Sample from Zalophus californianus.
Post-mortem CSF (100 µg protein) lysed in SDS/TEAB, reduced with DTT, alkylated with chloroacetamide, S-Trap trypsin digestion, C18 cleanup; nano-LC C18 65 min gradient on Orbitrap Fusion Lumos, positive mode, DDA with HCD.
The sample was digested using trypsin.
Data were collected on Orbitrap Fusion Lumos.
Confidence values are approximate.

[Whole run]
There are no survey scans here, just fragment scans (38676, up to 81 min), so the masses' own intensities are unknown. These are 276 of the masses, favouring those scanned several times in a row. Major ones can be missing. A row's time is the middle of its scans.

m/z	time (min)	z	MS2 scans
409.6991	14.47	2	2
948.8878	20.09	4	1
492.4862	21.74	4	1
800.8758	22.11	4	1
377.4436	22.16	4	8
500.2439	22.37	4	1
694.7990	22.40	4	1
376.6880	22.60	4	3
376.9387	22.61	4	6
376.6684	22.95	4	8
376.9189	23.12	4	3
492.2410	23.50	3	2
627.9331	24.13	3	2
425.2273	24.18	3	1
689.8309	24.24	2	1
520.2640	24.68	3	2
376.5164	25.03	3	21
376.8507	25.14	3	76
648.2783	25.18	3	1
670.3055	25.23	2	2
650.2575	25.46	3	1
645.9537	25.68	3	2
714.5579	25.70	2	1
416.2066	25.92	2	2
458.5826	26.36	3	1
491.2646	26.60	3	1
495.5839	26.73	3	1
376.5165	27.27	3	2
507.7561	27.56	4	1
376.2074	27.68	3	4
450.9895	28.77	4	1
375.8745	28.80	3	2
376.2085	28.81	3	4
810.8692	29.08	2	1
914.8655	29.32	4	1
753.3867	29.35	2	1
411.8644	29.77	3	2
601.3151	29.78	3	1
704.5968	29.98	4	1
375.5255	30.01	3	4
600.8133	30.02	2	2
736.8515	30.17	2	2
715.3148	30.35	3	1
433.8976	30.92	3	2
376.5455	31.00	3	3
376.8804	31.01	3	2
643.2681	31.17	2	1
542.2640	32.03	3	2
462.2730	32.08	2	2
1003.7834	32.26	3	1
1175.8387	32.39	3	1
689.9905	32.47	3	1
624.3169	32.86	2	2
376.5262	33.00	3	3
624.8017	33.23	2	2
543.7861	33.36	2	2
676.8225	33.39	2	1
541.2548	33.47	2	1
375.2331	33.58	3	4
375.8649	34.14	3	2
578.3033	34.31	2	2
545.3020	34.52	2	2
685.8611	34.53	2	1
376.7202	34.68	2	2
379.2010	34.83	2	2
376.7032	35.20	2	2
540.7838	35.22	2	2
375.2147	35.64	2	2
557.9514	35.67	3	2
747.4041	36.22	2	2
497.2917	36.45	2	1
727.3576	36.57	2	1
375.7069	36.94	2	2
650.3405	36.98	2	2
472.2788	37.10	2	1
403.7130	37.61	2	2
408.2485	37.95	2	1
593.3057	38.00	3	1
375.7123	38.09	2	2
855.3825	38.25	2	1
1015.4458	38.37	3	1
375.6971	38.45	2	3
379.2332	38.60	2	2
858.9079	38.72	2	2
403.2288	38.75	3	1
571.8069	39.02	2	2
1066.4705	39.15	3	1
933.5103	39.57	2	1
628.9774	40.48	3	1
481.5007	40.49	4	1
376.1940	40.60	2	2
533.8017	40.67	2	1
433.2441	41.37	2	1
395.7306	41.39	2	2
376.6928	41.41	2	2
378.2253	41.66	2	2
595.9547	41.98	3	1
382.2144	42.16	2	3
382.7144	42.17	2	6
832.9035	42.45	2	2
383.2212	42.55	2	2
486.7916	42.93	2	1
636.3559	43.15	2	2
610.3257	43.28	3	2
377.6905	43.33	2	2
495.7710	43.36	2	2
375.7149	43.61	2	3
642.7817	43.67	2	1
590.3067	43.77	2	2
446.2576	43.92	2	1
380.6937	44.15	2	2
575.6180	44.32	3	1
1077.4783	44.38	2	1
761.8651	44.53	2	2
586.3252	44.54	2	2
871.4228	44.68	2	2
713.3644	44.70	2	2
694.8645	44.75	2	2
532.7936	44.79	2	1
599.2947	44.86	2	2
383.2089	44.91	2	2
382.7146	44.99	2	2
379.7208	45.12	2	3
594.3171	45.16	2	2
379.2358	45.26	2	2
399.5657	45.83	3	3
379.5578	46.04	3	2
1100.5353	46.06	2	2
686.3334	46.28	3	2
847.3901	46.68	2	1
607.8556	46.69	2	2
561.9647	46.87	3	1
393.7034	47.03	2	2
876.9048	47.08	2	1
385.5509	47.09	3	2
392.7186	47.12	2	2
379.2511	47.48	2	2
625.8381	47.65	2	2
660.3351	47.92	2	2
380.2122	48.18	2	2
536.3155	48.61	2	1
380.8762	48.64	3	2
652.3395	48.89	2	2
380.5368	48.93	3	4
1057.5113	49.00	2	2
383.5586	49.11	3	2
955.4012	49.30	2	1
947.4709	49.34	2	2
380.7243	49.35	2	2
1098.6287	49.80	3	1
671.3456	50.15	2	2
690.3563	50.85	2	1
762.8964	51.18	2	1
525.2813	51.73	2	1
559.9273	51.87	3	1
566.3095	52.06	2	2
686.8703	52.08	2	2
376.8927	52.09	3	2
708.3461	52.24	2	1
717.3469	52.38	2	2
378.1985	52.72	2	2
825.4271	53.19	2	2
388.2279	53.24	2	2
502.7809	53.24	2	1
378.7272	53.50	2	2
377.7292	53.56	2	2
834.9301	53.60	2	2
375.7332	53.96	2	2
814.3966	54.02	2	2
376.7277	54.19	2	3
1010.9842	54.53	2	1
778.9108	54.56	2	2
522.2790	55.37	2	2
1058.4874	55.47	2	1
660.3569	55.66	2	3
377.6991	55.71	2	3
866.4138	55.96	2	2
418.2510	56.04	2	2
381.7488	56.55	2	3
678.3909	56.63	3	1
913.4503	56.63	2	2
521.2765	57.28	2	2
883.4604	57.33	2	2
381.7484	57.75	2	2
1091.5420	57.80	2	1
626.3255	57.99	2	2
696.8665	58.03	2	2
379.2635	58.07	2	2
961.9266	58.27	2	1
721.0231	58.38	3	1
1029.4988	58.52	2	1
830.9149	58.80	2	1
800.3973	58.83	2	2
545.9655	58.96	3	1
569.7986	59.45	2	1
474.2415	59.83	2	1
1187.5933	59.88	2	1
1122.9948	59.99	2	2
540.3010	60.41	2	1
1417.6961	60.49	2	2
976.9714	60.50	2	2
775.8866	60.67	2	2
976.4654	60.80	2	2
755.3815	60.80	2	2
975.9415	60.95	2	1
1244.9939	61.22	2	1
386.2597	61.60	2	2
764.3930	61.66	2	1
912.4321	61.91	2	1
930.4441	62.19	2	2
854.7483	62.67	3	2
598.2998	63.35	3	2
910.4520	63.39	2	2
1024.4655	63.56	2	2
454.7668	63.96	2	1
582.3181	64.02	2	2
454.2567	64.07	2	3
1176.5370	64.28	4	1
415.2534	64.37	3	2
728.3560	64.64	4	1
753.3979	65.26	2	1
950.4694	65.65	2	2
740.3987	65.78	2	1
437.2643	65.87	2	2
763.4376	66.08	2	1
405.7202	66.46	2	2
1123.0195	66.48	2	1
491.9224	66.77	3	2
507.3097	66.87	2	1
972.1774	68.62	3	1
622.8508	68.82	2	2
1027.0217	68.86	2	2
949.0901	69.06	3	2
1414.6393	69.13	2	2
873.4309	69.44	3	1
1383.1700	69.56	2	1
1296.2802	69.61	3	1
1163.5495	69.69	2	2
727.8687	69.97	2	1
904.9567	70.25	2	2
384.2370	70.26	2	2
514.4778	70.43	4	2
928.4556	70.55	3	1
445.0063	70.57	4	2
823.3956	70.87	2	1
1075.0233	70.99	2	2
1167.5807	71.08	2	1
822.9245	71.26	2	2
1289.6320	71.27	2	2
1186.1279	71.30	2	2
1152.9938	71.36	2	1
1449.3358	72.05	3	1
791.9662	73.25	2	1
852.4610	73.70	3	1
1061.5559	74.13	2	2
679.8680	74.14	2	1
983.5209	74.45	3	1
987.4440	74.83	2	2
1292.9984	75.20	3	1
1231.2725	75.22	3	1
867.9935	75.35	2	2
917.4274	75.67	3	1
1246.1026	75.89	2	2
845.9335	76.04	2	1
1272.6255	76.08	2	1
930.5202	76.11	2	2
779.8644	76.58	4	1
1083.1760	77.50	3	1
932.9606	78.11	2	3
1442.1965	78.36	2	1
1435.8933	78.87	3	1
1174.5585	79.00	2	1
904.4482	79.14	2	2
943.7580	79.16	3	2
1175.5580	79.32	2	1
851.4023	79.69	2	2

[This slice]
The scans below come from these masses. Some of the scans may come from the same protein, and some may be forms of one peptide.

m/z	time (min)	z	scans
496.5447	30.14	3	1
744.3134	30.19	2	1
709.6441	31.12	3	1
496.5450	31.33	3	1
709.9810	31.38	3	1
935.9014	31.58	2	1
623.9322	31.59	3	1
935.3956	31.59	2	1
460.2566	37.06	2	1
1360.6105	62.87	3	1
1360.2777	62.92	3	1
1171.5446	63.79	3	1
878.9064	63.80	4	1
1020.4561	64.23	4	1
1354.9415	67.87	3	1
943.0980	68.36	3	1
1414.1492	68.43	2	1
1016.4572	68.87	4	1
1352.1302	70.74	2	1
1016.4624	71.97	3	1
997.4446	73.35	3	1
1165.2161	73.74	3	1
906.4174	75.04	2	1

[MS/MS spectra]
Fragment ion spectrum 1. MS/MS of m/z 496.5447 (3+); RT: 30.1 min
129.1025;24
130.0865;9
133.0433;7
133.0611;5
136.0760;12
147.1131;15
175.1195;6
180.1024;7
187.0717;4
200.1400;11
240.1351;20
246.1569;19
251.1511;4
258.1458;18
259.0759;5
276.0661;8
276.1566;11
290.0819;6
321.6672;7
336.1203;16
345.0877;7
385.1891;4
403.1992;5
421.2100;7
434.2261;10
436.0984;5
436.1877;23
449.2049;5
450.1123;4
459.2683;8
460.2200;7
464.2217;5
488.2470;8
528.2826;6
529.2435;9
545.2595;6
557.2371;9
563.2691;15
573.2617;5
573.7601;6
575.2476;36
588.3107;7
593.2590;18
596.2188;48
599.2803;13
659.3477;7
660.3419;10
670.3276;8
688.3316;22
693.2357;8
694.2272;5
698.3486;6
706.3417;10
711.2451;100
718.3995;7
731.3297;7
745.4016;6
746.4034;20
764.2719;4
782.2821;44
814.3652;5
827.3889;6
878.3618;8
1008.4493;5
Likeliest peptide: EKYGDLADC[+57.0215]C[+57.0215]EK (high, 99%)
Marked peaks: y5 (711.25), y4 (596.22), y6 (782.28), b5-H2O (575.25), y1-H2O (129.10), y3 (436.19), b6-H2O (688.33), b2-H2O (240.14), b2 (258.15), b5 (593.26), int(YGD) (336.12), y1 (147.11), imm(Y) (136.08), y2 (276.16), b6 (706.34), y1-NH3 (130.09), int(DC[+57.0215]) (276.07), y5-H2O (693.24), imm(C(cam)) (133.04), b3 (421.21), b4-H2O (460.22), int(C[+57.0215]E) (290.08), b3-H2O (403.20), int(DC[+57.0215]C[+57.0215]) (436.10), int(YGDL) (449.20), int(AD) (187.07), y6-H2O (764.27), int(C[+57.0215]C[+57.0215]E) (450.11)

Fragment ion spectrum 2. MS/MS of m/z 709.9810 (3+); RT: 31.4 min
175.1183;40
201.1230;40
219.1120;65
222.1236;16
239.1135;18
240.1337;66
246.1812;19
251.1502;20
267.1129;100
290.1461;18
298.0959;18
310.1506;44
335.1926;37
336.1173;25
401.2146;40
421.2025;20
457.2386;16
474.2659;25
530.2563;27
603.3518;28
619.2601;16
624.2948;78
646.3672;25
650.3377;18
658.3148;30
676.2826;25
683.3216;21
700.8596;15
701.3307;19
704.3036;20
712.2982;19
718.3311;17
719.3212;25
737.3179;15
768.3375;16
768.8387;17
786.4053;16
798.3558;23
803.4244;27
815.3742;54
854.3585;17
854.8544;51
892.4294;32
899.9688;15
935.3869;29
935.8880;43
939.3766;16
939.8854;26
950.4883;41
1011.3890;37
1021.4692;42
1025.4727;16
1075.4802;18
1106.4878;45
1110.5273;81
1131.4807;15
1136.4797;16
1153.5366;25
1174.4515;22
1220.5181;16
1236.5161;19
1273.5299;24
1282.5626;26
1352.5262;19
Likeliest peptide: EKYGDLADC[+57.0215]C[+57.0215]EKQEPER selected as M+1 (high, 99%)
Marked peaks: b2-H2O (240.13), b14-H2O(2+) (854.85), y15(2+) isotope (935.89), y1 (175.12), y3 (401.21), y5 (658.31), y15(2+) (935.39), y4 (530.26), b3 (421.20), y8 (1075.48), y6 (786.41)

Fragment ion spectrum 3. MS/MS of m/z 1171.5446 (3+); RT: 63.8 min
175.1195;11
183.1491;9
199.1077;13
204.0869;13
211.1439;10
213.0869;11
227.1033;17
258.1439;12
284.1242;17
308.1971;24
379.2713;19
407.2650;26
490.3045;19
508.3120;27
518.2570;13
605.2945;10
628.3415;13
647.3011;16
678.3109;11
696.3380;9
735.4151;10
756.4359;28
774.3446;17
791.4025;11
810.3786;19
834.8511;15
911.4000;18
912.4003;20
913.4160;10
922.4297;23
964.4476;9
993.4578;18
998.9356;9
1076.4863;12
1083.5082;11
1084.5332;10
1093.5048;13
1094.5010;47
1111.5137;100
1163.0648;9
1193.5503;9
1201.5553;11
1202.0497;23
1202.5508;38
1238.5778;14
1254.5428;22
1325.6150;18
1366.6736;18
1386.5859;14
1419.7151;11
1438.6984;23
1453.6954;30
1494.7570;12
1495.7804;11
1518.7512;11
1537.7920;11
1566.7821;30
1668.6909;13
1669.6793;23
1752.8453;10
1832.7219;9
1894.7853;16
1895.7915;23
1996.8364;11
Likeliest peptide: LSHKDDNPGFPPLVTPEPDAMC[+57.0215]TAFQENEQK (fairly high, 90%)
Marked peaks: b10 (1111.51), y9 (1094.50), y21(2+) 2nd isotope (1202.55), int(PPLVT) (508.31), int(PPLV) (407.27), int(PPL) (308.20), y7 (922.43), y16 isotope (1895.79), y21(2+) isotope (1202.05), y10 (1254.54), b7 (810.38), y8 (993.46), int(PDA) (284.12), y16 (1894.79), y5 (647.30), y14(2+) (834.85), y14 (1668.69), y4 (518.26), b10-H2O (1093.50), y9-H2O (1076.49), y2-NH3 (258.14), b6-H2O (678.31), y21(2+) (1201.56), b6 (696.34), b9 (964.45)

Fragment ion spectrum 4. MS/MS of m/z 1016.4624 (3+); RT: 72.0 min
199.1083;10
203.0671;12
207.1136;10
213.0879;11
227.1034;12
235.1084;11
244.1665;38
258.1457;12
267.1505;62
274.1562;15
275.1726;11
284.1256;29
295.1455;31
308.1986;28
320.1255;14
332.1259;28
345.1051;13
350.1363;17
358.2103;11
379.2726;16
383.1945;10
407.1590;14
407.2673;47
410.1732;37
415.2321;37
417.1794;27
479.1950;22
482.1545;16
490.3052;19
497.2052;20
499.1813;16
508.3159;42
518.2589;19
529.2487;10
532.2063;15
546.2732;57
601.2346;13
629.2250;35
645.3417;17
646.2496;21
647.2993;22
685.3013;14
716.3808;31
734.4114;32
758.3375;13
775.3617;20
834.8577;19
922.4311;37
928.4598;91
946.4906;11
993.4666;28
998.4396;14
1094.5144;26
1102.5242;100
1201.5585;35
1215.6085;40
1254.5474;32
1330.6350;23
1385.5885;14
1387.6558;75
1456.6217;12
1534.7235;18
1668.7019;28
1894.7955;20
Against scan 3, this peptide measures about 465.25 Da lighter. Shared peaks include that scan's y7, y8, y9, y10, y14, y14(2+), y16 and y21(2+).
Likeliest peptide: DDNPGFPPLVTPEPDAMC[+57.0215]TAFQENEQK (fairly high, 90%)
Marked peaks: int(PPLV) (407.27), int(PPLVT) (508.32), y7 (922.43), y21(2+) (1201.56), b6-NH3 (629.23), y10 (1254.55), int(PDA) (284.13), y14 (1668.70), y8 (993.47), int(PPL) (308.20), y9 (1094.51), y5 (647.30), b6 (646.25), y16 (1894.80), y6 (775.36), y14(2+) (834.86), y4 (518.26), b5 (499.18), b5-NH3 (482.15), y11 (1385.59), y6-NH3 (758.34), b3 (345.11), a2 (203.07), y2-NH3 (258.15), y12 (1456.62), y2 (275.17)

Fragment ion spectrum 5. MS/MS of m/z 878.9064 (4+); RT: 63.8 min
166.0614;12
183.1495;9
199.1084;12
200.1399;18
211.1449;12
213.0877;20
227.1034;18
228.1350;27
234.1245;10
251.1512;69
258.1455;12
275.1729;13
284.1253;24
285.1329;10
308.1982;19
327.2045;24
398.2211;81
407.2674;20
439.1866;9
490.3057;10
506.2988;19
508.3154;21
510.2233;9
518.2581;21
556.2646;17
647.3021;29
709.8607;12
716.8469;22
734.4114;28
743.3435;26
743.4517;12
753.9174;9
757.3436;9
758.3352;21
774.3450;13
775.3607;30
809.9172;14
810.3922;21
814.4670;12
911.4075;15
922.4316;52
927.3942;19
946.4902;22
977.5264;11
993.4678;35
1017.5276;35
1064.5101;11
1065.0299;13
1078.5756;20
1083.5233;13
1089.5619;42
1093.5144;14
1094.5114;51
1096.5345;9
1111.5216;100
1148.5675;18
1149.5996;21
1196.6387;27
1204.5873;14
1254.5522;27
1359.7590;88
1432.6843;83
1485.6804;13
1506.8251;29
Same neutral mass as scan 3, in a different charge state and at about the same time. Shared peaks include scan 3's b10, y4, y5, y7, y8, y9 and y10.
Likeliest peptide: LSHKDDNPGFPPLVTPEPDAMC[+57.0215]TAFQENEQK (fairly high, 90%)
Marked peaks: b10 (1111.52), y7 (922.43), y9 (1094.51), y8 (993.47), y6 (775.36), y5 (647.30), y10 (1254.55), int(PDA) (284.13), int(PPLVT) (508.32), y6-NH3 (758.34), y4 (518.26), int(PPLV) (407.27), int(PPL) (308.20), b10(2+) (556.26), b10-H2O (1093.51), b15(2+) (809.92), a10 (1083.52), y2 (275.17), y2-NH3 (258.15), b13(2+) (709.86), y6-H2O (757.34), int(PEPD) (439.19), int(PEPDA) (510.22)

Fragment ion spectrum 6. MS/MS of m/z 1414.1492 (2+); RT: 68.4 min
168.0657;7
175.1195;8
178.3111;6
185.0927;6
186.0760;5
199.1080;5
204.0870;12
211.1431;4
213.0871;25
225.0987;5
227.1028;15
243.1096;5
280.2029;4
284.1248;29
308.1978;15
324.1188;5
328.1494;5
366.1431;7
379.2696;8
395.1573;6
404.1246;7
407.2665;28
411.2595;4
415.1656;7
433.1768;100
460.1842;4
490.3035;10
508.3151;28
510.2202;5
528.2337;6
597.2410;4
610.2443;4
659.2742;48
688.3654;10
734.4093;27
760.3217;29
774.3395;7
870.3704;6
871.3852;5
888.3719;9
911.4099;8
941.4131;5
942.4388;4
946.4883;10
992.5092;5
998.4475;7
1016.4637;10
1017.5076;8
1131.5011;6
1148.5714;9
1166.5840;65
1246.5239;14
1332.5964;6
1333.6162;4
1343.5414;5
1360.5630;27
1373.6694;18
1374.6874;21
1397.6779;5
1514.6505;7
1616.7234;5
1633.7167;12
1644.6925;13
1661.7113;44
Likeliest peptide: NEC[+57.0215]FLSHKDDNPGFPPLVTPEPDAM (fairly high, 90%)
Marked peaks: y4 (433.18), y11 (1166.58), y6 (659.27), b14 (1661.71), int(PDA) (284.12), y7 (760.32), int(PPLVT) (508.32), int(PPLV) (407.27), b11 (1360.56), int(PD) (213.09), int(PE) (227.10), int(PPL) (308.20), b10 (1246.52), b14-NH3 (1644.69), a14 (1633.72), b8 (1016.46), b7 (888.37), y11-H2O (1148.57), b8-H2O (998.45), y4-H2O (415.17), b13 (1514.65), b3 (404.12), int(PD-CO) (185.09), b9 (1131.50), int(TP) (199.11), int(PEPDA) (510.22), int(TPE) (328.15), b11-NH3 (1343.54), int(SH) (225.10), int(PL) (211.14), int(PLVT) (411.26)

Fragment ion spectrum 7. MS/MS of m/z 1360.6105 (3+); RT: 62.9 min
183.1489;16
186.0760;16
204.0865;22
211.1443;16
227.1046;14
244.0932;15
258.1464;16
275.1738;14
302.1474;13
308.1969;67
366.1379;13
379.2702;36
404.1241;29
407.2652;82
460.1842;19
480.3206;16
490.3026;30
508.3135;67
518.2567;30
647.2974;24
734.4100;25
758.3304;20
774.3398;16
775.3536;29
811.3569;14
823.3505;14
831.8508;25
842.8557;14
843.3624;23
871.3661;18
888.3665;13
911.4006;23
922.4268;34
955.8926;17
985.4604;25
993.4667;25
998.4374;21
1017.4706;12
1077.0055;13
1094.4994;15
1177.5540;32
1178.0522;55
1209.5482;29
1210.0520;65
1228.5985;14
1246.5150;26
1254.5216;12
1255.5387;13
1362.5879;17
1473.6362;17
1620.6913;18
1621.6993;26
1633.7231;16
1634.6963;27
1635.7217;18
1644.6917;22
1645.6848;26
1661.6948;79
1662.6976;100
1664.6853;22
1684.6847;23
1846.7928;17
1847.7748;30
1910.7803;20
Likeliest peptide: NEC[+57.0215]FLSHKDDNPGFPPLVTPEPDAM[+15.9949]C[+57.0215]TAFQENEQK selected as M+1 (medium, 65%); NEC[+57.0215]FLSHKDDNPGFPPLVTPEP[+15.9949]DAMC[+57.0215]TAFQENEQK selected as M+1 (very low, 20%); NEC[+57.0215]FLSHKDDN[+0.9840]PGFPPLVTPEPDAM[+15.9949]C[+57.0215]TAFQENEQK (very low, 5%)
Marked peaks, taking the likeliest candidate: b14 isotope (1662.70), int(PPLV) (407.27), b14 (1661.69), int(PPLVT) (508.31), int(PPL) (308.20), y21(2+) isotope (1210.05), y21-CH4SO(2+) isotope (1178.05), y7 (922.43), y21-CH4SO(2+) (1177.55), y4 (518.26), y6 (775.35), b3 (404.12), y21(2+) (1209.55), b14-NH3 isotope (1645.68), y14-CH4SO isotope (1621.70), b10 (1246.52), y8 (993.47), y5 (647.30), y14(2+) isotope (843.36), y14 (1684.68), b14-NH3 (1644.69), b8-H2O (998.44), y16 (1910.78), y6-NH3 (758.33), b15-NH3(2+) (871.37), y14-CH4SO (1620.69), y16(2+) (955.89), y16-CH4SO (1846.79), y2-NH3 (258.15), y9 (1094.50), b2 (244.09), y14(2+) (842.86), y2 (275.17), b7 (888.37), int(PGF) (302.15), y10 (1254.52)

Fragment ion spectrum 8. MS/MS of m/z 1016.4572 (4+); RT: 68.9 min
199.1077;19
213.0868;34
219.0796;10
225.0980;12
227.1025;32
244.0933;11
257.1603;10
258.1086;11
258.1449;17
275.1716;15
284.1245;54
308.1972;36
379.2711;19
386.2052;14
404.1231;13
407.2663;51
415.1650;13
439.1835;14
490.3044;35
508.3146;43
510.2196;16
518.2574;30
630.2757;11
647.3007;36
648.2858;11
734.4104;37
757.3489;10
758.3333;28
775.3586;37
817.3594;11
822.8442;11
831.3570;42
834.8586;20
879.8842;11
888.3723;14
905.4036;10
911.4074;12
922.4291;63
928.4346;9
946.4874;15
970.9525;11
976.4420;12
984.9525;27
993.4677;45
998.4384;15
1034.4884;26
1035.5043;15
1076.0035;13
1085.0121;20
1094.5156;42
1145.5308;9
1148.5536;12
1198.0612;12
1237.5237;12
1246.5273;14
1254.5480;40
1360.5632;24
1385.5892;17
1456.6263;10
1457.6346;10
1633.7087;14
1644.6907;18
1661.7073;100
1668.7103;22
Against scan 3, this peptide measures about 550.19 Da heavier. The peaks in common include that scan's y4, y5, y7, y8, y9, y10, y14 and y14(2+). Shifted by that mass: that scan's b6 to 1246.53 (b10 here), b7 to 1360.56 (b11 here), b10 to 1661.71 (b14 here).
Likeliest peptide: NEC[+57.0215]FLSHKDDNPGFPPLVTPEPDAMC[+57.0215]TAFQENEQK (high, 99%)
Marked peaks: b14 (1661.71), y7 (922.43), int(PDA) (284.12), int(PPLV) (407.27), y8 (993.47), int(PPLVT) (508.31), y9 (1094.52), b14(2+) (831.36), y10 (1254.55), y6 (775.36), y5 (647.30), int(PPL) (308.20), int(PD) (213.09), int(PE) (227.10), y4 (518.26), y6-NH3 (758.33), b17(2+) (984.95), b18(2+) (1034.49), b11 (1360.56), y14 (1668.71), y14(2+) (834.86), b19(2+) (1085.01), int(TP) (199.11), b14-NH3 (1644.69), y2-NH3 (258.14), y11 (1385.59), int(PEPDA) (510.22), y2 (275.17), y3-H2O (386.21), int(PEPD) (439.18), b7 (888.37), a14 (1633.71), b10 (1246.53), b19-H2O(2+) (1076.00), b3 (404.12), int(PDAM) (415.17), int(SH) (225.10), y8-NH3 (976.44), y10-NH3 (1237.52), b21(2+) (1198.06), b14-NH3(2+) (822.84), b15(2+) (879.88), b2 (244.09), int(QE) (258.11), y5-NH3 (630.28), y7-NH3 (905.40), y12 isotope (1457.63), y12 (1456.63), y6-H2O (757.35), y2-H2O (257.16)

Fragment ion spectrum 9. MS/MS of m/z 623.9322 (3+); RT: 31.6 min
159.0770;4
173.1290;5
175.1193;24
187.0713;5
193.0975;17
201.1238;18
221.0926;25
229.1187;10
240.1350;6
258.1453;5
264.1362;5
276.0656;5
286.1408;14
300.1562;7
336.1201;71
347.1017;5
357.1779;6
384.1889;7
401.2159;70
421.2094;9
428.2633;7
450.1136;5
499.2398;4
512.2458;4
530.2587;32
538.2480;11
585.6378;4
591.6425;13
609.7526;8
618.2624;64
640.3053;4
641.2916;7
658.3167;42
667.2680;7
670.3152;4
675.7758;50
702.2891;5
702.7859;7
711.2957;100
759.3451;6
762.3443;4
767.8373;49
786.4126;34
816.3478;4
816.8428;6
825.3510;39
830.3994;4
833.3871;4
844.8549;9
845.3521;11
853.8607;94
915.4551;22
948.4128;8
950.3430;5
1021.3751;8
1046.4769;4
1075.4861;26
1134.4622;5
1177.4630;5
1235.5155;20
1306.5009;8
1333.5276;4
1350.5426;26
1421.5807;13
Likeliest peptide: YGDLADC[+57.0215]C[+57.0215]EKQEPER (high, 99%)
Marked peaks: y11(2+) (711.30), y14(2+) (853.86), b3 (336.12), y3 (401.22), y9(2+) (618.26), y10(2+) (675.78), y12(2+) (767.84), y5 (658.32), y13(2+) (825.35), y6 (786.41), y4 (530.26), y10 (1350.54), y8 (1075.49), b2 (221.09), y1 (175.12), y7 (915.46), y9 (1235.52), int(DL-CO) (201.12), a2 (193.10), int(GDL) (286.14), y11 (1421.58), y14-NH3(2+) (845.35), y8(2+) (538.25), int(DL) (229.12), y14-H2O(2+) (844.85), y9-NH3(2+) (609.75), y5-NH3 (641.29), y3-NH3 (384.19), y10-NH3(2+) (667.27), y11-NH3(2+) (702.79), int(DLA) (300.16), int(GDLA) (357.18), int(EK-H2O) (240.14), y13-NH3(2+) (816.84), int(C[+57.0215]C[+57.0215]E) (450.11), int(DC[+57.0215]) (276.07), int(EK) (258.15), int(ADC[+57.0215]) (347.10), int(AD) (187.07), y11-H2O(2+) (702.29), y4-H2O (512.25), y13-H2O(2+) (816.35), y5-H2O (640.31), int(AD-CO) (159.08), y10-NH3 (1333.53)

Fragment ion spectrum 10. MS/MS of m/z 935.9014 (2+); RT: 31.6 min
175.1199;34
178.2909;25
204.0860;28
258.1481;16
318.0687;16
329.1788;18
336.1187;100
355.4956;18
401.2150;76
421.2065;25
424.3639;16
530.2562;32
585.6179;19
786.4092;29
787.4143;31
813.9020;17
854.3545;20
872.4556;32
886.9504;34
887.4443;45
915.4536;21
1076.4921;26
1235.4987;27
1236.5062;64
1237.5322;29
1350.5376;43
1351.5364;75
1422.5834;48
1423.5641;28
Likeliest peptide: YGDLADC[+57.0215]C[+57.0215]EKQEPER selected as M+1 (fairly high, 90%)
Marked peaks: b3 (336.12), y3 (401.22), y10 isotope (1351.54), y10 (1350.54), y1 (175.12), y4 (530.26), y6 isotope (787.41), y6 (786.41), y7 (915.45)

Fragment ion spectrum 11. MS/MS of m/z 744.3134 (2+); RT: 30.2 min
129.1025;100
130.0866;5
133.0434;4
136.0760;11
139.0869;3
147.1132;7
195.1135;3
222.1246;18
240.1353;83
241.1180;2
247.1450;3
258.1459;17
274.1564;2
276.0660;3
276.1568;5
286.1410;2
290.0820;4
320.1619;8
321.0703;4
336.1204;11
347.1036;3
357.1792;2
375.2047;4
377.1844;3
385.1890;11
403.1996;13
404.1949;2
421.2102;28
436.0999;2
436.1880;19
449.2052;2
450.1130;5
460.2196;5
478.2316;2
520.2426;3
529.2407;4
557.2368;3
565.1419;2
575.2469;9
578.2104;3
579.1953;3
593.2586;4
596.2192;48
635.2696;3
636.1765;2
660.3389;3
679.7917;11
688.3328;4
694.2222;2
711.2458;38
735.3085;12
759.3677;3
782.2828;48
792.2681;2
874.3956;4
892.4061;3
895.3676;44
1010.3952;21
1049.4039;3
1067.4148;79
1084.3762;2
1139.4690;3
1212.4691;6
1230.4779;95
The same neutral mass as scan 1, at another charge and at about the same time. Recurring here: scan 1's b3, b5, y1, y2, y3, y4, y5 and y6.
Likeliest peptide: EKYGDLADC[+57.0215]C[+57.0215]EK (high, 99%)
Marked peaks: y1-H2O (129.10), y10 (1230.48), b2-H2O (240.14), y9 (1067.41), y4 (596.22), y6 (782.28), y7 (895.37), y5 (711.25), b3 (421.21), y8 (1010.40), y3 (436.19), b2 (258.15), b3-H2O (403.20), precursor-H2O(2+) (735.31), int(YGD) (336.12), y11(2+) (679.79), imm(Y) (136.08), b5-H2O (575.25), y1 (147.11), b10 (1212.47), y2 (276.16), b4-H2O (460.22), y1-NH3 (130.09), int(C[+57.0215]C[+57.0215]E) (450.11), b5 (593.26), int(C[+57.0215]E) (290.08), b8-H2O (874.40), int(C[+57.0215]C[+57.0215]) (321.07), imm(C(cam)) (133.04), b6-H2O (688.33), y9-H2O (1049.40), int(ADC[+57.0215]) (347.10), b8 (892.41), y4-NH3 (579.20), y4-H2O (578.21), int(DC[+57.0215]) (276.07), b7-H2O (759.37), b4 (478.23), int(GDLA) (357.18), b2-NH3 (241.12), int(DC[+57.0215]C[+57.0215]E) (565.14), int(DC[+57.0215]C[+57.0215]) (436.10), int(YGDL) (449.21), int(GDL) (286.14), y5-NH3 (694.22)

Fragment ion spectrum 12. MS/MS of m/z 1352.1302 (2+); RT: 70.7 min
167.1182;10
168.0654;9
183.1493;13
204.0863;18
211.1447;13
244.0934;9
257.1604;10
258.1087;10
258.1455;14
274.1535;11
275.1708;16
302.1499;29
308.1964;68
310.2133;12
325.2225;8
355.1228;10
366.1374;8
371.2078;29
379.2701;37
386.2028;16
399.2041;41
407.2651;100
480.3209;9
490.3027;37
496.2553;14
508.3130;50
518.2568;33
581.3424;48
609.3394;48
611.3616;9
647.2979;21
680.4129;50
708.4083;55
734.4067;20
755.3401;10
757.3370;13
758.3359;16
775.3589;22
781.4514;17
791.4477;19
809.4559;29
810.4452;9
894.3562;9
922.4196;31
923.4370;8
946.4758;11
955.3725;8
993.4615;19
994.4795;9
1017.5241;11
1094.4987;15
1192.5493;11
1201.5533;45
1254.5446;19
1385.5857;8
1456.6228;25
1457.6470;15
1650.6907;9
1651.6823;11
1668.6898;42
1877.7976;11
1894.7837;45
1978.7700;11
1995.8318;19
Compared with scan 4, this peptide measures about 344.12 Da lighter. Recurring here: that scan's y8, y9, y10, y11, y12, y14, y16 and y21(2+).
Likeliest peptide: PGFPPLVTPEPDAMC[+57.0215]TAFQENEQK (high, 99%)
Marked peaks: int(PPLV) (407.27), int(PPL) (308.20), b7 (708.41), int(PPLVT) (508.31), a7 (680.41), b6 (609.34), a6 (581.34), y21(2+) (1201.55), y16 (1894.78), y14 (1668.69), b4 (399.20), y4 (518.26), y7 (922.42), b3 (302.15), b8 (809.46), a4 (371.21), y12 (1456.62), y6 (775.36), y5 (647.30), y10 (1254.54), y8 (993.46), y17 (1995.83), b8-H2O (791.45), y6-NH3 (758.34), y3-H2O (386.20), y2 (275.17), y9 (1094.50), y2-NH3 (258.15), b5 (496.26), y6-H2O (757.34), int(PL-CO) (183.15), int(PL) (211.14), int(PLV) (310.21), y21-H2O(2+) (1192.55), a3 (274.15), y14-NH3 (1651.68), int(QE) (258.11), y2-H2O (257.16), int(EN) (244.09), y14-H2O (1650.69), y11 (1385.59)

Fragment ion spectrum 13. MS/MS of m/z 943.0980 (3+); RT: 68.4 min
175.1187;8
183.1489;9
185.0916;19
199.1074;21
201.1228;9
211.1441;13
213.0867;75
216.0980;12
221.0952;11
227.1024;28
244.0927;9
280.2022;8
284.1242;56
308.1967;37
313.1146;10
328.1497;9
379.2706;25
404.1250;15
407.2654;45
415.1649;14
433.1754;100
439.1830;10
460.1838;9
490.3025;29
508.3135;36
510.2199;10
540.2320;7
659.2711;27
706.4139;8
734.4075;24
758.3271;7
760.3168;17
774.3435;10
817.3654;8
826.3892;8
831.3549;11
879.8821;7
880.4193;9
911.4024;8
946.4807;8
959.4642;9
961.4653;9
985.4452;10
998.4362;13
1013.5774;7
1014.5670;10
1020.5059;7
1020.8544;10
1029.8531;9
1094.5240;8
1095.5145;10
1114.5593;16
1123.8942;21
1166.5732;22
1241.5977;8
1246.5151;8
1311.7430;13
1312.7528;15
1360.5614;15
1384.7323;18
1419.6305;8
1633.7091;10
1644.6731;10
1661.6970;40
Same neutral mass as scan 6, at another charge and at about the same time. The peaks in common include scan 6's b3, b10, b11, b14, y4, y6, y7 and y11.
Likeliest peptide: NEC[+57.0215]FLSHKDDNPGFPPLVTPEPDAM (fairly high, 90%)
Marked peaks: y4 (433.18), int(PDA) (284.12), int(PPLV) (407.27), b14 (1661.70), int(PPL) (308.20), int(PPLVT) (508.31), y6 (659.27), y11 (1166.57), y7 (760.32), b3 (404.13), b11 (1360.56), y4-H2O (415.16), a2 (216.10), y2 (221.10), b14(2+) (831.35), a14 (1633.71), b14-NH3 (1644.67), int(PEPD) (439.18), int(PEPDA) (510.22), int(TPE) (328.15), b2 (244.09), b10 (1246.52), b15(2+) (879.88)

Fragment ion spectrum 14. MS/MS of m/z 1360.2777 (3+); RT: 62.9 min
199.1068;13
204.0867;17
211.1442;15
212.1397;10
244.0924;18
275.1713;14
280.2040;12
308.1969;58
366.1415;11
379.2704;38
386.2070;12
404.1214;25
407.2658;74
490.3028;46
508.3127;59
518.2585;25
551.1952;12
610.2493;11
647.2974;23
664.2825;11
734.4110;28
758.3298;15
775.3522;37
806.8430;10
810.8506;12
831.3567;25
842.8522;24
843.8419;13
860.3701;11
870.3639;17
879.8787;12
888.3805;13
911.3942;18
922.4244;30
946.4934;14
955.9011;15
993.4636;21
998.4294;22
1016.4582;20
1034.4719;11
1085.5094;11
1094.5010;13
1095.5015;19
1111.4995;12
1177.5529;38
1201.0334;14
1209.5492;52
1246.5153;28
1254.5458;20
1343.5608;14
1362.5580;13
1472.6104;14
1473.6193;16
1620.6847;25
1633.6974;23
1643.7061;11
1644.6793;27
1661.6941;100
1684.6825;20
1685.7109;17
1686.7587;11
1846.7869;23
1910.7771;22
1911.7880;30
Against scan 8, the neutral mass is about 16.01 Da heavier. Recurring here: scan 8's y2, y4, y5, y6, y7, y8, y9 and y10. Moved by the same mass, divided by the ion's charge: that scan's y12 to 1472.61, y14(2+) to 842.85.
Likeliest peptide: NEC[+57.0215]FLSHKDDNPGFPPLVTPEPDAM[+15.9949]C[+57.0215]TAFQENEQK (high, 99%)
Marked peaks: b14 (1661.69), int(PPLV) (407.27), int(PPLVT) (508.31), int(PPL) (308.20), y21(2+) (1209.55), y21-CH4SO(2+) (1177.55), y6 (775.35), y16 isotope (1911.79), y7 (922.42), b10 (1246.52), b14-NH3 (1644.68), y14-CH4SO (1620.68), b14(2+) (831.36), y4 (518.26), b3 (404.12), y14(2+) (842.85), y16-CH4SO (1846.79), y5 (647.30), a14 (1633.70), y16 (1910.78), y8 (993.46), b8 (1016.46), y10 (1254.55), y14 (1684.68), b2 (244.09), b7-H2O (870.36), y12 isotope (1473.62), y16(2+) (955.90), int(PL) (211.14), y6-NH3 (758.33), y2 (275.17), y21-NH3(2+) (1201.03), y12 (1472.61), int(TP) (199.11), y9 (1094.50), b7 (888.38), y3-H2O (386.21), y14-CH4SO(2+) (810.85), b15(2+) (879.88), b4 (551.20), b5 (664.28), a7 (860.37), b14-H2O (1643.71), b18(2+) (1034.47)

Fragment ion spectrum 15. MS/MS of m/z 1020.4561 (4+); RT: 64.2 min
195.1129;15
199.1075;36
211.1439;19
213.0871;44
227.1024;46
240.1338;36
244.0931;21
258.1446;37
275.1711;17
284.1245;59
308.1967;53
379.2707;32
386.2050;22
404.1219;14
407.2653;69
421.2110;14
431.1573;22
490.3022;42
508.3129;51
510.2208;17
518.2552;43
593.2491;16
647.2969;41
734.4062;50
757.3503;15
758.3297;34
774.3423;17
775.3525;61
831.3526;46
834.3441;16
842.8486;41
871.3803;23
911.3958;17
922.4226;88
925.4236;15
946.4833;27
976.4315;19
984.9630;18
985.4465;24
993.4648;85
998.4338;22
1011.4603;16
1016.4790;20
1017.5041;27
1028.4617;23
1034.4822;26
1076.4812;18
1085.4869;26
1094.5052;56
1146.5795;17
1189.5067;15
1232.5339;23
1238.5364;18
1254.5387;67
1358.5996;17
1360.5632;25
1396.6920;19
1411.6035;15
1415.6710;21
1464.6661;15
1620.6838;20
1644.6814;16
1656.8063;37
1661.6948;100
The same neutral mass as scan 14, at another charge. Shared peaks include scan 14's y4, y5, y6, y7, y8, y9, y10 and y14(2+).
Likeliest peptide: NEC[+57.0215]FLSHKDDNPGFPPLVTPEPDAM[+15.9949]C[+57.0215]TAFQENEQK (fairly high, 90%)
Marked peaks: b14 (1661.69), y7 (922.42), y8 (993.46), int(PPLV) (407.27), y10 (1254.54), y6 (775.35), int(PDA) (284.12), y9 (1094.51), int(PPL) (308.20), int(PPLVT) (508.31), int(PE) (227.10), b14(2+) (831.35), int(PD) (213.09), y4 (518.26), y5 (647.30), y14(2+) (842.85), y2-NH3 (258.14), int(TP) (199.11), y6-NH3 (758.33), b18(2+) (1034.48), b11 (1360.56), int(PDAM[+15.9949]) (431.16), y3-H2O (386.21), b2 (244.09), y14-CH4SO (1620.68), int(PL) (211.14), y8-NH3 (976.43), y2 (275.17), int(PEPDA) (510.22), y14-NH3(2+) (834.34), b14-NH3 (1644.68), int(PP) (195.11), y6-H2O (757.35), b3 (404.12)

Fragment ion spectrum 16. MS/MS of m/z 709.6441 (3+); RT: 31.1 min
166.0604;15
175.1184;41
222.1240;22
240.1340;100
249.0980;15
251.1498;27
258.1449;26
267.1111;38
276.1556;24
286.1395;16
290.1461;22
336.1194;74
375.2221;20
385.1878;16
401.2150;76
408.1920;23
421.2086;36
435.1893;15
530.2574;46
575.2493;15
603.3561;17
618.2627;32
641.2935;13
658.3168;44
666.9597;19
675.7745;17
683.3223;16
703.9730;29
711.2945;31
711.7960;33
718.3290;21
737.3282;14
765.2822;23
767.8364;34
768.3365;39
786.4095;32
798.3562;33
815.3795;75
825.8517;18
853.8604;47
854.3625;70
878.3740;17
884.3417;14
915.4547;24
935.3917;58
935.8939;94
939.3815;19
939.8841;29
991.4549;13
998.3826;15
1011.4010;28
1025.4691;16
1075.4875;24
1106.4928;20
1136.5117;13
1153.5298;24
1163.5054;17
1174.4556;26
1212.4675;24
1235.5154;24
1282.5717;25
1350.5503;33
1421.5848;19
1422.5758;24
Relative to scan 9, this peptide measures about 257.14 Da heavier. The peaks in common include that scan's y9, y9(2+), y10, y10(2+), y11, y11(2+), y12(2+) and y14(2+).
Likeliest peptide: EKYGDLADC[+57.0215]C[+57.0215]EKQEPER (high, 99%)
Marked peaks: b2-H2O (240.13), y15(2+) isotope (935.89), y3 (401.22), int(YGD) (336.12), y14(2+) isotope (854.36), y15(2+) (935.39), y14(2+) (853.86), y4 (530.26), y5 (658.32), y1 (175.12), y12(2+) isotope (768.34), b3 (421.21), y12(2+) (767.84), y11(2+) isotope (711.80), y10 (1350.55), y6 (786.41), y9(2+) (618.26), y11(2+) (711.29), precursor-NH3(3+) (703.97), b2 (258.14), y7 (915.45), y9 (1235.52), y8 (1075.49), b10 (1212.47), y11 (1421.58), y10(2+) (675.77), int(GDL) (286.14), b5-H2O (575.25), y5-NH3 (641.29)

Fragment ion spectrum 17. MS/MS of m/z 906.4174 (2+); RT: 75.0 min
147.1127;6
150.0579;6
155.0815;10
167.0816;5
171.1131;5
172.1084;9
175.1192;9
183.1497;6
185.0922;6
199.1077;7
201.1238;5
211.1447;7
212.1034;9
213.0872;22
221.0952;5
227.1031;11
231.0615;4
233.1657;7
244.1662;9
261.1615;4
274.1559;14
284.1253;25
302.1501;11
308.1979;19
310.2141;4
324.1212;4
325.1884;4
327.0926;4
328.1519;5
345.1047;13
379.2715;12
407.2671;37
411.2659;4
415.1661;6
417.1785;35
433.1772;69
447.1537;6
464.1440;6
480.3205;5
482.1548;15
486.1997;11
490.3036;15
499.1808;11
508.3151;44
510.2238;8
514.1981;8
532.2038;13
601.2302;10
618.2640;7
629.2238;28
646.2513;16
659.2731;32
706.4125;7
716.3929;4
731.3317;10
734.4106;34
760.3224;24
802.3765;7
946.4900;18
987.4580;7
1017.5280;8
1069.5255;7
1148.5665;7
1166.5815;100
Compared with scan 13, the neutral mass is about 1015.45 Da lighter. The peaks in common include that scan's y2, y4, y6, y7 and y11. Shifted by that mass: that scan's b10 to 231.06 (b2 here), b11 to 345.10 (b3 here), b14 to 646.25 (b6 here).
Likeliest peptide: DDNPGFPPLVTPEPDAM (high, 99%)
Marked peaks: y11 (1166.58), y4 (433.18), int(PPLVT) (508.32), int(PPLV) (407.27), y6 (659.27), b6-NH3 (629.22), int(PDA) (284.13), y7 (760.32), int(PPL) (308.20), b6 (646.25), b5-NH3 (482.15), b3 (345.10), int(PGF) (302.15), b5 (499.18), int(PEPDA) (510.22), y11-H2O (1148.57), y10 (1069.53), y4-H2O (415.17), y1 (150.06), int(TPE) (328.15), y2 (221.10), b2 (231.06), b3-H2O (327.09), int(PLV) (310.21)

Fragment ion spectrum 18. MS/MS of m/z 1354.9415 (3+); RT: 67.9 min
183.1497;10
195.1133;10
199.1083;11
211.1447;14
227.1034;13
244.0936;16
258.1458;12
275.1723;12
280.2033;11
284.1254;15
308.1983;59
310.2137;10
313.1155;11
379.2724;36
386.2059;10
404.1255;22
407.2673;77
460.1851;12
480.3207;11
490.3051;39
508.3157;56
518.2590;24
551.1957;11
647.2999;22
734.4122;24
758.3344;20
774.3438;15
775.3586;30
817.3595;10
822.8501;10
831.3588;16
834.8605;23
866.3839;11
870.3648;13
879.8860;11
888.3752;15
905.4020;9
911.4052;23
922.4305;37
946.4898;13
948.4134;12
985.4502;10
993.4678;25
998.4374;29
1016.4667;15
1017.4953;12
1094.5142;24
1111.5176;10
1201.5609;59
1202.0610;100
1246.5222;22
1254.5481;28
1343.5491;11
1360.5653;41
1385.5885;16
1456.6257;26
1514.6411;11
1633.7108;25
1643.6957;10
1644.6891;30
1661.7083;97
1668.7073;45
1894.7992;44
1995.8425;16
Same neutral mass as scan 8, at another charge. Shared peaks include that scan's y7, y8, y9, y10, y11, y12, y14 and y14(2+).
Likeliest peptide: NEC[+57.0215]FLSHKDDNPGFPPLVTPEPDAMC[+57.0215]TAFQENEQK (high, 99%)
Marked peaks: y21(2+) isotope (1202.06), b14 (1661.71), int(PPLV) (407.27), y21(2+) (1201.56), int(PPL) (308.20), int(PPLVT) (508.32), y14 (1668.71), y16 (1894.80), b11 (1360.57), y7 (922.43), y6 (775.36), b14-NH3 (1644.69), y17(2+) (998.44), y10 (1254.55), y12 (1456.63), a14 (1633.71), y8 (993.47), y4 (518.26), y9 (1094.51), y14(2+) (834.86), b10 (1246.52), b3 (404.13), y5 (647.30), y6-NH3 (758.33), b14(2+) (831.36), b2 (244.09), y17 (1995.84), y11 (1385.59), int(PDA) (284.13), b8 (1016.47), b7 (888.38), int(PL) (211.14), b7-H2O (870.36), int(PE) (227.10), y2-NH3 (258.15), y2 (275.17), b15(2+) (879.89), b4 (551.20), int(TP) (199.11), b11-NH3 (1343.55), b13 (1514.64), int(PL-CO) (183.15), int(PLV) (310.21), b14-H2O (1643.70), int(PP) (195.11), y3-H2O (386.21), b14-NH3(2+) (822.85), y7-NH3 (905.40)

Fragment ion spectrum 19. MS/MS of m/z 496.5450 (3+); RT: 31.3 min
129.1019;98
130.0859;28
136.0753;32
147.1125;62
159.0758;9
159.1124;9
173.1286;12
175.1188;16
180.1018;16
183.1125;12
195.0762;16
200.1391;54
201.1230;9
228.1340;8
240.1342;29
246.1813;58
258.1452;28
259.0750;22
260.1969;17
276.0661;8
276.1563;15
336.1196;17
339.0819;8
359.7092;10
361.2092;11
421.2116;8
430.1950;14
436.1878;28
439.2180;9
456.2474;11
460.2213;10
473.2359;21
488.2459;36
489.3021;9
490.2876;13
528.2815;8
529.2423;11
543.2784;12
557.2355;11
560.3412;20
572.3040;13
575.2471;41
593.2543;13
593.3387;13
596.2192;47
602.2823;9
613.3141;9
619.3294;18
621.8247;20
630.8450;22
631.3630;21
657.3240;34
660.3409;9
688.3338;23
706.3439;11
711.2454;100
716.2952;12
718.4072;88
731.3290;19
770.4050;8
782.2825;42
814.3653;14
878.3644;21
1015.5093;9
Same precursor as scan 1. Shared peaks include scan 1's b5, b6, y1, y2, y3, y4, y5 and y6.
Likeliest peptide: EKYGDLADC[+57.0215]C[+57.0215]EK (high, 99%)
Marked peaks: y5 (711.25), y1-H2O (129.10), y1 (147.11), y4 (596.22), y6 (782.28), b5-H2O (575.25), imm(Y) (136.08), b2-H2O (240.13), y3 (436.19), y1-NH3 (130.09), b2 (258.15), b6-H2O (688.33), int(YGD) (336.12), y2 (276.16), b5 (593.25), b6 (706.34), b4-H2O (460.22), b3 (421.21)

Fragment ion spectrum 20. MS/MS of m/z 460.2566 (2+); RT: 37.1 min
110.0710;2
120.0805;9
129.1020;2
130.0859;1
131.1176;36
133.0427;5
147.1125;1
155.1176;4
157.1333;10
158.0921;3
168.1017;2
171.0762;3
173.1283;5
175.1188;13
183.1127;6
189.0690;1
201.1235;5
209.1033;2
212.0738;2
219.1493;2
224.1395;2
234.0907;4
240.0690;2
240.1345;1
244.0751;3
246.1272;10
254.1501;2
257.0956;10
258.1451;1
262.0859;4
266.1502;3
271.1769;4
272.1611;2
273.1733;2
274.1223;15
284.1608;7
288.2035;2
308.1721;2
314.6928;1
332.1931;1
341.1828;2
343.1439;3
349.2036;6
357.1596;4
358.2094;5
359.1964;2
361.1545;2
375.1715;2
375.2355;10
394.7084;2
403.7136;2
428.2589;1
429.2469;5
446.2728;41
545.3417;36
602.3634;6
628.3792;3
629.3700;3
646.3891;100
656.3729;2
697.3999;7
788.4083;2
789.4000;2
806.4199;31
Likeliest peptide: LC[+57.0215]TVASLR (high, 99%)
Marked peaks: y6 (646.39), y4 (446.27), y5 (545.34), y7 (806.42), b2 (274.12), y1 (175.12), y3 (375.24), a2 (246.13), int(TV-H2O) (183.11), int(TV-CO) (173.13), imm(C(cam)) (133.04), y4-NH3 (429.25), int(TV) (201.12), y3-NH3 (358.21), y2-NH3 (271.18), int(C[+57.0215]T-CO) (234.09), int(C[+57.0215]T) (262.09), b3-H2O (357.16), y6-H2O (628.38), int(C[+57.0215]T-H2O) (244.08), int(C[+57.0215]TV-H2O) (343.14), y1-NH3 (158.09), y2 (288.20), b3 (375.17), y7-H2O(2+) (394.71), y7-NH3 (789.40), int(TVA-H2O) (254.15), y7-H2O (788.41), y7(2+) (403.71), int(TVA) (272.16), int(C[+57.0215]TV) (361.15), y5(2+) (273.17), y6-H2O(2+) (314.69), int(VAS-H2O) (240.13), int(VAS) (258.15), y4-H2O (428.26)

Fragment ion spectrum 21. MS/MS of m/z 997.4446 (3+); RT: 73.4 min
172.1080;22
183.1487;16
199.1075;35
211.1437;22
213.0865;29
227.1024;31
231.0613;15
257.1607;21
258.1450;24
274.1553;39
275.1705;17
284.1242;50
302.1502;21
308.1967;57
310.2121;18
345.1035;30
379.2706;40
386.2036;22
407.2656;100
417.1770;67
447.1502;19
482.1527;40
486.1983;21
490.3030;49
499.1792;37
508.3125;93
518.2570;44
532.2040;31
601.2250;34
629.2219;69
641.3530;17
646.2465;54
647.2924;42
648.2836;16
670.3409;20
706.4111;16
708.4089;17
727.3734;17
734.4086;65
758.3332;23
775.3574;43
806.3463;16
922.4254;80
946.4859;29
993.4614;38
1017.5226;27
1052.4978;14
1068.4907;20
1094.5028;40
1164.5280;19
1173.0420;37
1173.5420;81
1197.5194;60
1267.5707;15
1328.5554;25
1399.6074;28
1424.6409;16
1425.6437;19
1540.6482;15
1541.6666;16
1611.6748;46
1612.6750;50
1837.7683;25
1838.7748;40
Relative to scan 4, this peptide measures about 57.05 Da lighter. Shared peaks include scan 4's b6, y2, y4, y5, y6, y7, y8 and y9. Shifted by that mass, divided by the ion's charge: that scan's y10 to 1197.52, y11 to 1328.56, y14 to 1611.67, y14(2+) to 806.35, y16 to 1837.77.
Likeliest peptide: DDNPGFPPLVTPEPDAMCTAFQENEQK (high, 99%)
Marked peaks: int(PPLV) (407.27), int(PPLVT) (508.31), y21(2+) isotope (1173.54), y7 (922.43), b6-NH3 (629.22), y10 (1197.52), int(PPL) (308.20), b6 (646.25), y14 isotope (1612.68), int(PDA) (284.12), y14 (1611.67), y4 (518.26), y6 (775.36), y5 (647.29), y9 (1094.50), y16 isotope (1838.77), b5-NH3 (482.15), y8 (993.46), y21(2+) (1173.04), b5 (499.18), int(TP) (199.11), int(PE) (227.10), b3 (345.10), int(PD) (213.09), y12 (1399.61), y11 (1328.56), y16 (1837.77), y2-NH3 (258.15), y6-NH3 (758.33), y3-H2O (386.20), int(PL) (211.14), int(PGF) (302.15), y2-H2O (257.16), y21-NH3(2+) (1164.53), int(PLV) (310.21), y2 (275.17), int(PL-CO) (183.15), y14(2+) (806.35), b2 (231.06), b10 (1052.50)

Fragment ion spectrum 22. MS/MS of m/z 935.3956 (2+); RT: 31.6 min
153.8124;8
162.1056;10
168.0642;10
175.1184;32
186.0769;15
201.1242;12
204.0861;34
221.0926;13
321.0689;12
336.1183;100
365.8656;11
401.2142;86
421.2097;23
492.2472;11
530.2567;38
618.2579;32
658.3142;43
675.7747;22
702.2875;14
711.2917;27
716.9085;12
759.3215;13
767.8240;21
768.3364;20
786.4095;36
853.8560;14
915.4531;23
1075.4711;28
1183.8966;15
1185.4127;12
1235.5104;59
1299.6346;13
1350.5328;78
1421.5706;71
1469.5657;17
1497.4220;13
Same neutral mass as scan 9, at another charge and at about the same time. Shared peaks include scan 9's y9, y9(2+), y10, y10(2+), y11, y11(2+), y12(2+) and y14(2+).
Likeliest peptide: YGDLADC[+57.0215]C[+57.0215]EKQEPER (high, 99%)
Marked peaks: b3 (336.12), y3 (401.21), y10 (1350.53), y11 (1421.57), y9 (1235.51), y5 (658.31), y4 (530.26), y6 (786.41), y1 (175.12), y9(2+) (618.26), y8 (1075.47), y11(2+) (711.29), y7 (915.45), y10(2+) (675.77), y12(2+) (767.82), b12 (1469.57), y14(2+) (853.86), y11-H2O(2+) (702.29), y12-NH3(2+) (759.32), b2 (221.09), int(C[+57.0215]C[+57.0215]) (321.07)

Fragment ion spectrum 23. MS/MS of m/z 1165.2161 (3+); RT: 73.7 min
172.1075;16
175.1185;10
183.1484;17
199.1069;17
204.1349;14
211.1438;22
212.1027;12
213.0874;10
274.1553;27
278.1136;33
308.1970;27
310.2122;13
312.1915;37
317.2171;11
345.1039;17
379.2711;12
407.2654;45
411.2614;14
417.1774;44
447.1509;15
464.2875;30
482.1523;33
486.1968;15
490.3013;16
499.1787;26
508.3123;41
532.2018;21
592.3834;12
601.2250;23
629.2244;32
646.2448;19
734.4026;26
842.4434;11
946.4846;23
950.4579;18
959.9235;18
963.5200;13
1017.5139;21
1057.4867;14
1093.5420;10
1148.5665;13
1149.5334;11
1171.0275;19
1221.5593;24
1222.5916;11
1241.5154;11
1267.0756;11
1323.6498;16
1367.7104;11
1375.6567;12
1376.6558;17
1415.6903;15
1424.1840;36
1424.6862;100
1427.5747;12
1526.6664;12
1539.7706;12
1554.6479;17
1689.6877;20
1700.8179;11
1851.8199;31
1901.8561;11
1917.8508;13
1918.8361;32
Likeliest peptide: DDNPGFPPLVTPEPDAMC[+57.0215]TAFQENEQKFLGK selected as M+1 (fairly high, 90%)
Marked peaks: y25(2+) isotope (1424.69), int(PPLV) (407.27), int(PPLVT) (508.31), y25(2+) (1424.18), b5-NH3 (482.15), b6-NH3 (629.22), y4 (464.29), int(PPL) (308.20), b5 (499.18), y8-NH3 (946.48), b6 (646.24), b3 (345.10), y25-NH3(2+) (1415.69), y2 (204.13), int(PLVT) (411.26), y18(2+) (1057.49), int(PLV) (310.21), y8 (963.52), y24(2+) (1375.66), y13 (1539.77), y5 (592.38), y11 (1367.71), y3 (317.22), y16 (1901.86)

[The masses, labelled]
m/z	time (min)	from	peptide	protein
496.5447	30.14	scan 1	EKYGDLADC[+57.0215]C[+57.0215]EK	ALB
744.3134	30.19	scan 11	EKYGDLADC[+57.0215]C[+57.0215]EK	ALB
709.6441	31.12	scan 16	EKYGDLADC[+57.0215]C[+57.0215]EKQEPER	ALB
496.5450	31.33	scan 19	EKYGDLADC[+57.0215]C[+57.0215]EK	ALB
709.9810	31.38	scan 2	EKYGDLADC[+57.0215]C[+57.0215]EKQEPER selected as M+1	ALB
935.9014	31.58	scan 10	YGDLADC[+57.0215]C[+57.0215]EKQEPER selected as M+1	ALB
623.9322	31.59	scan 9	YGDLADC[+57.0215]C[+57.0215]EKQEPER	ALB
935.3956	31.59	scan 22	YGDLADC[+57.0215]C[+57.0215]EKQEPER	ALB
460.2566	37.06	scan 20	LC[+57.0215]TVASLR	ALB
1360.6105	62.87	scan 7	NEC[+57.0215]FLSHKDDNPGFPPLVTPEPDAM[+15.9949]C[+57.0215]TAFQENEQK selected as M+1 (modification uncertain)	ALB
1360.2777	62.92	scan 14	NEC[+57.0215]FLSHKDDNPGFPPLVTPEPDAM[+15.9949]C[+57.0215]TAFQENEQK	ALB
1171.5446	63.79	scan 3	LSHKDDNPGFPPLVTPEPDAMC[+57.0215]TAFQENEQK	ALB
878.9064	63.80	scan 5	LSHKDDNPGFPPLVTPEPDAMC[+57.0215]TAFQENEQK	ALB
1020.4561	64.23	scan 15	NEC[+57.0215]FLSHKDDNPGFPPLVTPEPDAM[+15.9949]C[+57.0215]TAFQENEQK	ALB
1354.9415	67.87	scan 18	NEC[+57.0215]FLSHKDDNPGFPPLVTPEPDAMC[+57.0215]TAFQENEQK	ALB
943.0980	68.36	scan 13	NEC[+57.0215]FLSHKDDNPGFPPLVTPEPDAM	ALB
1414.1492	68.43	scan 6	NEC[+57.0215]FLSHKDDNPGFPPLVTPEPDAM	ALB
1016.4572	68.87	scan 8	NEC[+57.0215]FLSHKDDNPGFPPLVTPEPDAMC[+57.0215]TAFQENEQK	ALB
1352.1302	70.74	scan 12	PGFPPLVTPEPDAMC[+57.0215]TAFQENEQK	ALB
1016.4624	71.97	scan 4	DDNPGFPPLVTPEPDAMC[+57.0215]TAFQENEQK	ALB
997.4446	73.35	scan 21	DDNPGFPPLVTPEPDAMCTAFQENEQK	ALB
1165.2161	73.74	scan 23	DDNPGFPPLVTPEPDAMC[+57.0215]TAFQENEQKFLGK selected as M+1	ALB
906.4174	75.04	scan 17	DDNPGFPPLVTPEPDAM	ALB

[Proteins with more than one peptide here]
- Scans 1, 2, 3, 4, 5, 6, 7, 8, 9, 10, 11, 12, 13, 14, 15, 16, 17, 18, 19, 20, 21, 22 and 23: 11 peptides of Albumin (ALB, A0A6J2DJK1). These scans cover residues 98-161 of its 608 residues.